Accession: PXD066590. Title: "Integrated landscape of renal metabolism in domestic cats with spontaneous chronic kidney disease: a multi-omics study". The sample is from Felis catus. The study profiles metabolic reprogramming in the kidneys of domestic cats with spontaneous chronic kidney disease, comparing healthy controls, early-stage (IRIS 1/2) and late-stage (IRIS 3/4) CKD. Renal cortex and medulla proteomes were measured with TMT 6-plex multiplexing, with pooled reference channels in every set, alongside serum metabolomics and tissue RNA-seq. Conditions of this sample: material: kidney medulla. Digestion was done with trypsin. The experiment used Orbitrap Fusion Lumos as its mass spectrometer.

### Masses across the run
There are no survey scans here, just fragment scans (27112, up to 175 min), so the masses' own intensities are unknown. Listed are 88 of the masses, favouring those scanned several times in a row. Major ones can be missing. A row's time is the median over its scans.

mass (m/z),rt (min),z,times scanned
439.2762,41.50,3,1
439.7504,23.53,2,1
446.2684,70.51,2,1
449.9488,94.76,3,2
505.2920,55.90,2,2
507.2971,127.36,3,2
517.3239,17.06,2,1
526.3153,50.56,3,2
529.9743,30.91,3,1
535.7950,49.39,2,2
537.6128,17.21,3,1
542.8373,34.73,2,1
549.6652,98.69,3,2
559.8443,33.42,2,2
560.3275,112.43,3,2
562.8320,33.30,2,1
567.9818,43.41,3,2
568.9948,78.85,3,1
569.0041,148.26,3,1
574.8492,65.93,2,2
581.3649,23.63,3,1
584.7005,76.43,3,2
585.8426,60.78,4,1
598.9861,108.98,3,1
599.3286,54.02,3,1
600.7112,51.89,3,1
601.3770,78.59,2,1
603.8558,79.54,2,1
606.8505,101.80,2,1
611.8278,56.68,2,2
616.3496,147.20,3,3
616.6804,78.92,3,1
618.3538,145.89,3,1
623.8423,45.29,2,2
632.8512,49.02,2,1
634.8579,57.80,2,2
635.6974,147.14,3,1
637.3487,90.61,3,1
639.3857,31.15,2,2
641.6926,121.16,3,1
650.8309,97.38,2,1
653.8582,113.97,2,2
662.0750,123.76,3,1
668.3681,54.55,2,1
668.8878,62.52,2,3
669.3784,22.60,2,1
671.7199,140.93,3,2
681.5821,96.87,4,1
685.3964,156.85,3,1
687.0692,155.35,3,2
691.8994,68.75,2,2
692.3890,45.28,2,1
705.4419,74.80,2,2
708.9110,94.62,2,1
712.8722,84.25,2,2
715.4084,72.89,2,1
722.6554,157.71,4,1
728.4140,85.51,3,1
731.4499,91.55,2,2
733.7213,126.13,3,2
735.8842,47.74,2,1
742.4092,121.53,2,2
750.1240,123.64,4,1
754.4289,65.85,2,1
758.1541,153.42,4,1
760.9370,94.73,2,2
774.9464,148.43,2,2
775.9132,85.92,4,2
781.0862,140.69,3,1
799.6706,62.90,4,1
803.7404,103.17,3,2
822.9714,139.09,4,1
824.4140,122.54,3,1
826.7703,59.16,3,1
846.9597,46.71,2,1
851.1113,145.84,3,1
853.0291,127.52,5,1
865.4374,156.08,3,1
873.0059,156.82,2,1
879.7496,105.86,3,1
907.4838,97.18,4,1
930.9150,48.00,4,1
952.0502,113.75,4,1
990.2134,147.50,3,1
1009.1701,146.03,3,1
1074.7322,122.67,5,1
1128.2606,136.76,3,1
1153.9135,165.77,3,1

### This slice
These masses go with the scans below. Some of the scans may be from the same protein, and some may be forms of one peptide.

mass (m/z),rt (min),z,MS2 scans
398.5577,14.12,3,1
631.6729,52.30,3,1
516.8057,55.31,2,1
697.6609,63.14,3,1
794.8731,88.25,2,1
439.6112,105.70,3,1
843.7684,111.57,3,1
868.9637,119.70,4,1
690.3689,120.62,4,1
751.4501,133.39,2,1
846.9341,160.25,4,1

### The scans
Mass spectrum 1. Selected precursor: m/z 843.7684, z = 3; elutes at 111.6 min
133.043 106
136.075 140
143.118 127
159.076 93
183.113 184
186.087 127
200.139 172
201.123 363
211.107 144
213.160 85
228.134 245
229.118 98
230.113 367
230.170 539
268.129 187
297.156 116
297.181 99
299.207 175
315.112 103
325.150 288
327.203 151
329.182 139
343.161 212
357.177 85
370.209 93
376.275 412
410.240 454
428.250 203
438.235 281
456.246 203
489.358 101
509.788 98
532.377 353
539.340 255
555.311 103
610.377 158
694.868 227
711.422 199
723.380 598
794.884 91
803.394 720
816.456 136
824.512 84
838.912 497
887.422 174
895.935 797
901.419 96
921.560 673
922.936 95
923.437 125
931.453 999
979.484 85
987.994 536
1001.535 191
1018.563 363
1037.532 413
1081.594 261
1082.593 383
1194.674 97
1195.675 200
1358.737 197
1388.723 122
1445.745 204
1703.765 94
Interpretation: EVGGIVLANAC[Carbamidomethyl]GPC[Carbamidomethyl]IGQWDRK[TMT6plex]
Match probability: 99%
Interpreted peaks: 376.275 y1 +K[TMT6plex], 532.377 y2 +R, 1018.563 y6, 509.788 y6^2, 1388.723 y9 +PC[Carbamidomethyl]I, 694.868 y9^2, 1445.745 y10 +G, 723.380 y10^2, 803.394 y11^2 +C[Carbamidomethyl], 838.912 y12^2 +A, 895.935 y13^2 +N, 931.453 y14^2 +A, 987.994 y15^2 +L, 1037.532 y16^2 +V, 229.118 b2 +EV, 343.161 b4 +GG, 456.246 b5 +I, 555.311 b6 +V, 816.456 y4-17, 1001.535 y6-17, 794.884 y11-17^2, 887.422 y13-17^2, 922.936 y14-17^2, 979.484 y15-17^2, 211.107 b2-18, 268.129 b3-18, 325.150 b4-18, 438.235 b5-18, 201.123 a2, 428.250 a5, 186.087 AN internal, 213.160 IV internal, 228.134 GGI internal, 315.112 C[Carbamidomethyl]GP internal, 327.203 VGGI internal, 370.209 LANA internal, 133.043 immonium C(cam), 230.170 tag ion, 923.437 y14-17^2 13C

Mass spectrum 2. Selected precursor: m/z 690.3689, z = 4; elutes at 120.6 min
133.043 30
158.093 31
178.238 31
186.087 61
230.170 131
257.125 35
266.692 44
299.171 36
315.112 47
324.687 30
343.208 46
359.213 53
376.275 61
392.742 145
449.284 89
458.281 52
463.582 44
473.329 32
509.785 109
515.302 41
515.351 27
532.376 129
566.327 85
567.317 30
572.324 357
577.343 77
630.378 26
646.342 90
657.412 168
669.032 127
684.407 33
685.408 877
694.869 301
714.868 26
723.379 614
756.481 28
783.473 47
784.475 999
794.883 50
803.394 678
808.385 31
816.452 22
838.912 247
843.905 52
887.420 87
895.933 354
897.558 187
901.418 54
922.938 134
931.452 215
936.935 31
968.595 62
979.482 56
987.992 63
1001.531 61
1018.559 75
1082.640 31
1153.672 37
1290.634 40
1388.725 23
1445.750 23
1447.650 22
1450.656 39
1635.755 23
Relative to scan 1, this peptide measures about 229.16 Da heavier. The peaks in common include scan 1's y9^2, y10, y10^2, y11^2, y12^2, y13^2, y14^2 and y15^2. Moved by the same mass: that scan's b2 to 458.281, b4 to 572.324, b5 to 685.408, b6 to 784.475.
Interpretation: [TMT6plex]-EVGGIVLANAC[Carbamidomethyl]GPC[Carbamidomethyl]IGQWDRK[TMT6plex]
Match probability: 99%
Interpreted peaks: 376.275 y1 +K[TMT6plex], 532.376 y2 +R, 266.692 y2^2, 1018.559 y6, 509.785 y6^2, 566.327 y7^2 +I, 646.342 y8^2 +C[Carbamidomethyl], 1388.725 y9 +P, 694.869 y9^2, 463.582 y9^3, 1445.750 y10 +G, 723.379 y10^2, 803.394 y11^2 +C[Carbamidomethyl], 838.912 y12^2 +A, 895.933 y13^2 +N, 931.452 y14^2 +A, 987.992 y15^2 +L, 359.213 b1 +[TMT6plex]-E, 458.281 b2 +V, 515.302 b3 +G, 572.324 b4 +G, 685.408 b5 +I, 784.475 b6 +V, 897.558 b7 +L, 968.595 b8 +A, 1082.640 b9 +N, 1153.672 b10 +A, 515.351 y2-17, 630.378 y3-17, 816.452 y4-17, 1001.531 y6-17, 714.868 y10-17^2, 794.883 y11-17^2, 887.420 y13-17^2, 922.938 y14-17^2, 979.482 y15-17^2, 657.412 a5, 756.481 a6, 158.093 AN-28 internal, 186.087 AN internal, 257.125 ANA internal, 299.171 LAN internal, 315.112 C[Carbamidomethyl]GP internal, 133.043 immonium C(cam), 230.170 tag ion

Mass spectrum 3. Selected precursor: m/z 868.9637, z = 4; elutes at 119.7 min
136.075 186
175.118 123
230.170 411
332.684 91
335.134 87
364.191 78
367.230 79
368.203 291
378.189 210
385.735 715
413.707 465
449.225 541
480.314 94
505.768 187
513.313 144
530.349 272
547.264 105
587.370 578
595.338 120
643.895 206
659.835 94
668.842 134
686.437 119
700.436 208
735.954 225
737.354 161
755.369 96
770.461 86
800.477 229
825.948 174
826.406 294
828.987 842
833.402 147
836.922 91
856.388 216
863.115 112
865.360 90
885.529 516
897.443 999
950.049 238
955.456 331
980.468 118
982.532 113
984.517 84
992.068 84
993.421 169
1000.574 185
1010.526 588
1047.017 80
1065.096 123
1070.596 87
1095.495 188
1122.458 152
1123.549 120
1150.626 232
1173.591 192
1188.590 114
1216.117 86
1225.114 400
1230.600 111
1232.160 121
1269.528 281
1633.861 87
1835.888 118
Interpretation: [TMT6plex]-HIDC[Carbamidomethyl]AAIYGNETEIGEALK[TMT6plex]ENVGPGK[TMT6plex]
Match probability: 99%
Interpreted peaks: 530.349 y3 +PGK[TMT6plex], 587.370 y4 +G, 686.437 y5 +V, 800.477 y6 +N, 643.895 y8^2 +K[TMT6plex]E, 700.436 y9^2 +L, 735.954 y10^2 +A, 828.987 y12^2 +GE, 885.529 y13^2 +I, 950.049 y14^2 +E, 1000.574 y15^2 +T, 1065.096 y16^2 +E, 1150.626 y18^2 +GN, 1232.160 y19^2 +Y, 367.230 b1 +[TMT6plex]-H, 480.314 b2 +I, 595.338 b3 +D, 755.369 b4 +C[Carbamidomethyl], 378.189 b4^2, 826.406 b5 +A, 413.707 b5^2, 897.443 b6 +A, 449.225 b6^2, 1010.526 b7 +I, 505.768 b7^2, 1173.591 b8 +Y, 737.354 b11^2 +GNE, 992.068 y15-17^2, 982.532 a7, 335.134 YGN internal, 136.075 immonium Y, 230.170 tag ion
Probable co-eluting peptide: [TMT6plex]-TC[Carbamidomethyl]FSMVPAVQQELDTRPQLR/3 at m/z 869.12, with 175.118 y1, 513.313 y4, 770.461 y6, 856.388 b5, 955.456 b6, 1123.549 b8, 1835.888 b14

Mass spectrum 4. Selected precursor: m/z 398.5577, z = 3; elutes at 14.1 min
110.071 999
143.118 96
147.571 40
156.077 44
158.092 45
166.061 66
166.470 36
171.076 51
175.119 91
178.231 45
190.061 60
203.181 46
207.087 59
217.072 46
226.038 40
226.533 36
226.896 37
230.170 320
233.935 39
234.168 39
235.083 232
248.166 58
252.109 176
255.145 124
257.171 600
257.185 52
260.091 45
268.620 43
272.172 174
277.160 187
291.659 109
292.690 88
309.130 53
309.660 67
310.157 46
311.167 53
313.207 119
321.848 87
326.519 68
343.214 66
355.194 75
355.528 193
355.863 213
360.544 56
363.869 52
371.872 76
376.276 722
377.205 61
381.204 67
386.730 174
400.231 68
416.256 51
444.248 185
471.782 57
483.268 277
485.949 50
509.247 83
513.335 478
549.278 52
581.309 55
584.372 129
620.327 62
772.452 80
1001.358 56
Interpretation: NHGISTAHK[TMT6plex]
Match probability: 99%
Interpreted peaks: 376.276 y1 +K[TMT6plex], 513.335 y2 +H, 257.171 y2^2, 584.372 y3 +A, 292.690 y3^2, 343.214 y4^2 +T, 772.452 y5 +S, 386.730 y5^2, 471.782 y7^2 +GI, 360.544 y8^3 +H, 252.109 b2 +NH, 309.130 b3 +G, 509.247 b5 +IS, 235.083 b2-17, 110.071 immonium H, 230.170 tag ion

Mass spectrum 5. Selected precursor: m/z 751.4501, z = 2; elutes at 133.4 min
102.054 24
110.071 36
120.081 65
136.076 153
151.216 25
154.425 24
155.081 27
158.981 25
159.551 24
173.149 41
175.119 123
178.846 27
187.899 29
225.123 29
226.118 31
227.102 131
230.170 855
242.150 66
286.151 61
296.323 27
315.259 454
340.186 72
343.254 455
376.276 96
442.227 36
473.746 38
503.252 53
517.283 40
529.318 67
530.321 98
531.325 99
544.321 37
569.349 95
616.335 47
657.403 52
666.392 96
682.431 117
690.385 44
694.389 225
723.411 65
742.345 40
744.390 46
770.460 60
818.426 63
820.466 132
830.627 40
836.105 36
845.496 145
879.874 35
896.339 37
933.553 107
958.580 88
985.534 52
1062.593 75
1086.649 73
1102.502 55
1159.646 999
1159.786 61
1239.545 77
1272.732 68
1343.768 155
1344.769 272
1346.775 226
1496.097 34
Interpretation: [TMT6plex]-LPEIYLQLQR
Match probability: 99%
Interpreted peaks: 175.119 y1 +R, 544.321 y4 +QLQ, 657.403 y5 +L, 820.466 y6 +Y, 933.553 y7 +I, 1062.593 y8 +E, 1159.646 y9 +P, 343.254 b1 +[TMT6plex]-L, 569.349 b3 +PE, 682.431 b4 +I, 845.496 b5 +Y, 958.580 b6 +L, 1086.649 b7 +Q, 286.151 y2-17, 315.259 a1, 227.102 PE internal, 242.150 LQ internal, 340.186 PEI internal, 503.252 PEIY internal, 616.335 PEIYL internal, 744.390 PEIYLQ internal, 102.054 immonium E, 136.076 immonium Y, 230.170 tag ion

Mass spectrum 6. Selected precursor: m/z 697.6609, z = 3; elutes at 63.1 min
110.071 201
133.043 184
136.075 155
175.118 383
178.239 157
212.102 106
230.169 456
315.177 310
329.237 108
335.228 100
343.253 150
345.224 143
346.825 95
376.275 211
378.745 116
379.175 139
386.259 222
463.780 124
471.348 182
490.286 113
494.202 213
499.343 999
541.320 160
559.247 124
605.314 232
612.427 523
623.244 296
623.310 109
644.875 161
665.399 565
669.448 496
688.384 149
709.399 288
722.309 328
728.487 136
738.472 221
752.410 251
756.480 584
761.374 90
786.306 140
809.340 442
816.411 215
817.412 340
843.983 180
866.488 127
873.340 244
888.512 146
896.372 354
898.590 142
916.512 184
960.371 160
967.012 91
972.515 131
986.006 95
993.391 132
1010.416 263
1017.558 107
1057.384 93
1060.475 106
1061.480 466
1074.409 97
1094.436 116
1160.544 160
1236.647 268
Interpretation: [TMT6plex]-VGLIGSC[Carbamidomethyl]TNSSYEDM[Oxidation]GR
Match probability: 99%
Interpreted peaks: 175.118 y1 +R, 379.175 y3 +M[Oxidation]G, 494.202 y4 +D, 623.244 y5 +E, 786.306 y6 +Y, 873.340 y7 +S, 960.371 y8 +S, 1074.409 y9 +N, 329.237 b1 +[TMT6plex]-V, 386.259 b2 +G, 499.343 b3 +L, 612.427 b4 +I, 669.448 b5 +G, 756.480 b6 +S, 916.512 b7 +C[Carbamidomethyl], 1017.558 b8 +T, 315.177 y3-64, 559.247 y5-64, 722.309 y6-64, 809.340 y7-64, 896.372 y8-64, 1010.416 y9-64, 1057.384 y9-17, 738.472 b6-18, 471.348 a3, 728.487 a6, 888.512 a7, 133.043 immonium C(cam), 136.075 immonium Y, 230.169 tag ion

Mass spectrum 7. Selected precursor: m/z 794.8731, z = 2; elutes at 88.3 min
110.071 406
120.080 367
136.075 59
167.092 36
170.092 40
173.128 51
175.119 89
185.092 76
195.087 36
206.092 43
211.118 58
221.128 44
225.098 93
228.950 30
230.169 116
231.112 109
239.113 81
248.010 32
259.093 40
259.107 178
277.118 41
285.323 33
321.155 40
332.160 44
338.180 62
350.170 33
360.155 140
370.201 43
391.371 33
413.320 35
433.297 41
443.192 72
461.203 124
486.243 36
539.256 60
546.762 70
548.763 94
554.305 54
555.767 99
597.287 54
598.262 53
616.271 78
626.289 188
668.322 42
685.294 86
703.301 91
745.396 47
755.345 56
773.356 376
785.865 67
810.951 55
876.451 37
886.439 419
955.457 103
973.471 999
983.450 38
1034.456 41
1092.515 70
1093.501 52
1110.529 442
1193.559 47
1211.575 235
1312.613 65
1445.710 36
Interpretation: [Acetyl]-SFTTHSIFSSNYR
Match probability: 99%
Interpreted peaks: 175.119 y1 +R, 338.180 y2 +Y, 539.256 y4 +SN, 626.289 y5 +S, 773.356 y6 +F, 886.439 y7 +I, 973.471 y8 +S, 1110.529 y9 +H, 555.767 y9^2, 1211.575 y10 +T, 1312.613 y11 +T, 277.118 b2 +[Acetyl]-SF, 616.271 b5 +TTH, 703.301 b6 +S, 321.155 y2-17, 755.345 y6-18, 955.457 y8-18, 1092.515 y9-18, 1093.501 y9-17, 546.762 y9-18^2, 1193.559 y10-18, 597.287 y10-18^2, 259.107 b2-18, 360.155 b3-18, 461.203 b4-18, 598.262 b5-18, 685.294 b6-18, 350.170 a3, 785.865 precursor-18^2, 211.118 TH-28 internal, 225.098 HS internal, 239.113 TH internal, 110.071 immonium H, 120.080 immonium F, 136.075 immonium Y

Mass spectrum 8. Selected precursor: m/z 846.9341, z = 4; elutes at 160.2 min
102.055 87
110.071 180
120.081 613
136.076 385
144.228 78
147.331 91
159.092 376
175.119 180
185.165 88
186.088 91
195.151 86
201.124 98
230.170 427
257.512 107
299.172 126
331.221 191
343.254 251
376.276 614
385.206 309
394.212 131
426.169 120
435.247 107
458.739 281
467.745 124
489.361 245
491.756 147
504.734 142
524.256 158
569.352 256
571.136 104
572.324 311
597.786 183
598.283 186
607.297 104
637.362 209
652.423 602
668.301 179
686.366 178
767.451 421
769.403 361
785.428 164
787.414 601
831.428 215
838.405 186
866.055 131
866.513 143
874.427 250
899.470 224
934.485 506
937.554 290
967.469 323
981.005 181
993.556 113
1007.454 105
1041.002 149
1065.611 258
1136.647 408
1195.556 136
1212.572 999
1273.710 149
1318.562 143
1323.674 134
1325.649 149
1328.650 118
Interpretation: [TMT6plex]-DVQNTFYDIVAEVGAMEHAQAVDYIK[TMT6plex]
Match probability: 99%
Interpreted peaks: 376.276 y1 +K[TMT6plex], 489.361 y2 +I, 652.423 y3 +Y, 767.451 y4 +D, 866.513 y5 +V, 937.554 y6 +A, 1065.611 y7 +Q, 1136.647 y8 +A, 1273.710 y9 +H, 637.362 y9^2, 831.428 y13^2, 981.005 y16^2 +AEV, 572.324 b3 +[TMT6plex]-DVQ, 686.366 b4 +N, 787.414 b5 +T, 934.485 b6 +F, 1212.572 b8 +YD, 1325.649 b9 +I, 769.403 b5-18, 1195.556 b8-17, 299.172 QAV internal, 426.169 FYD internal, 102.055 immonium E, 110.071 immonium H, 120.081 immonium F, 136.076 immonium Y, 230.170 tag ion

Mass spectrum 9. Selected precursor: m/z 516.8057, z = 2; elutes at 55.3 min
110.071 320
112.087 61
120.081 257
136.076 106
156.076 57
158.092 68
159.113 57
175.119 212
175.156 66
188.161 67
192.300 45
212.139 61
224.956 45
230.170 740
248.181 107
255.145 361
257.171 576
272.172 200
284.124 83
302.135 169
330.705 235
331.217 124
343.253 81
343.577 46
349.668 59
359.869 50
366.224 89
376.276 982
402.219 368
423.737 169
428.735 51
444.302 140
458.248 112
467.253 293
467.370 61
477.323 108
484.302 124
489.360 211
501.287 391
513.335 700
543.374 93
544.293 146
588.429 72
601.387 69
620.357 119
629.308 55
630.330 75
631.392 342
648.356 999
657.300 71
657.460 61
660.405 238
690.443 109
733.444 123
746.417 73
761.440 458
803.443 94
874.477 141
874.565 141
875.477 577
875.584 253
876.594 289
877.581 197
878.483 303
Interpretation: [TMT6plex]-GDVFIPR
Match probability: 99%
Interpreted peaks: 175.119 y1 +R, 272.172 y2 +P, 631.392 y5 +VFI, 746.417 y6 +D, 402.219 b2 +[TMT6plex]-GD, 501.287 b3 +V, 648.356 b4 +F, 761.440 b5 +I, 158.092 y1-17, 255.145 y2-17, 620.357 a4, 733.444 a5, 112.087 immonium R-17, 120.081 immonium F, 230.170 tag ion

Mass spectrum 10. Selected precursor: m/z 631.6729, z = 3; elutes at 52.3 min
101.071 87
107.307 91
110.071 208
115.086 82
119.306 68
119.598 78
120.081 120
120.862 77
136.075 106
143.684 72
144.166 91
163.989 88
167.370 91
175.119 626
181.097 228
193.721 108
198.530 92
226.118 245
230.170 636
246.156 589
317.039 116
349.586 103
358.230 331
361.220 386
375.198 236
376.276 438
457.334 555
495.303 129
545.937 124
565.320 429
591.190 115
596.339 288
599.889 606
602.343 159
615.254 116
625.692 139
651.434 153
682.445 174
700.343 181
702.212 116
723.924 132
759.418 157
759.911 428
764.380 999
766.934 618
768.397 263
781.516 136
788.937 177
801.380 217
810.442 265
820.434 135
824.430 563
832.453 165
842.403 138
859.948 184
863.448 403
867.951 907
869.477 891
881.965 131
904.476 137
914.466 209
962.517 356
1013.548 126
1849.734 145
Interpretation: [TMT6plex]-QFSGDVVLTARDEAR
Match probability: 99%
Interpreted peaks: 175.119 y1 +R, 246.156 y2 +A, 375.198 y3 +E, 565.320 y10^2, 768.397 y14^2, 358.230 b1 +[TMT6plex]-Q, 764.380 b5, 863.448 b6 +V, 962.517 b7 +V, 759.911 b12^2, 824.430 b13^2 +E, 859.948 b14^2 +A, 700.343 y6-17, 801.380 y7-17, 914.466 y8-17, 1013.548 y9-17, 101.071 immonium Q, 120.081 immonium F, 230.170 tag ion

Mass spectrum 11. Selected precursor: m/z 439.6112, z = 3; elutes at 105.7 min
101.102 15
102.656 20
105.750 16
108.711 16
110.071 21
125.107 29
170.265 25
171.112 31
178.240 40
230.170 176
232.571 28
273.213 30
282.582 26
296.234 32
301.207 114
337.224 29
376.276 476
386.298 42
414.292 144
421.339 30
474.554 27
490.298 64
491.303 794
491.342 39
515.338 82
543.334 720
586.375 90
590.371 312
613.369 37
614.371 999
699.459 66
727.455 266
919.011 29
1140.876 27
Interpretation: [TMT6plex]-ALEALVDK[TMT6plex]
Match probability: 99%
Interpreted peaks: 376.276 y1 +K[TMT6plex], 491.303 y2 +D, 590.371 y3 +V, 301.207 b1 +[TMT6plex]-A, 414.292 b2 +L, 543.334 b3 +E, 614.371 b4 +A, 727.455 b5 +L, 273.213 a1, 386.298 a2, 515.338 a3, 586.375 a4, 699.459 a5, 230.170 tag ion

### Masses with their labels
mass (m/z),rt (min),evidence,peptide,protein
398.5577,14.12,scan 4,NHGISTAHK[TMT6plex],Low molecular weight phosphotyrosine protein phosphatase (A0ABI7VTE2)
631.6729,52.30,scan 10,[TMT6plex]-QFSGDVVLTARDEAR,Carbonyl reductase 1 (A0ABI8AGE4)
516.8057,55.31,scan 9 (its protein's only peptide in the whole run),[TMT6plex]-GDVFIPR,NPNT (rests on one peptide)
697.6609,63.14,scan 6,[TMT6plex]-VGLIGSC[Carbamidomethyl]TNSSYEDM[Oxidation]GR,ACO2
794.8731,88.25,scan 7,[Acetyl]-SFTTHSIFSSNYR,KRT18
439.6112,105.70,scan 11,[TMT6plex]-ALEALVDK[TMT6plex],AKR1A1
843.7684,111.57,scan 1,EVGGIVLANAC[Carbamidomethyl]GPC[Carbamidomethyl]IGQWDRK[TMT6plex],ACO2
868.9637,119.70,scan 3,[TMT6plex]-HIDC[Carbamidomethyl]AAIYGNETEIGEALK[TMT6plex]ENVGPGK[TMT6plex],AKR1A1
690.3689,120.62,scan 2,[TMT6plex]-EVGGIVLANAC[Carbamidomethyl]GPC[Carbamidomethyl]IGQWDRK[TMT6plex],ACO2
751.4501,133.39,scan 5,[TMT6plex]-LPEIYLQLQR,EHD4
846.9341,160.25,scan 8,[TMT6plex]-DVQNTFYDIVAEVGAMEHAQAVDYIK[TMT6plex],POR

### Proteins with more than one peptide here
- Scans 1, 2 and 6: 2 peptides of Aconitate hydratase, mitochondrial (ACO2, A0ABI8ADN6). These scans cover residues 386-402 and 445-465 of its 788 residues.
- Scans 3 and 11: 2 peptides of Aldo-keto reductase family 1 member A1 (AKR1A1, A0ABI8A0B5). These scans cover residues 43-68 and 146-153 of its 325 residues.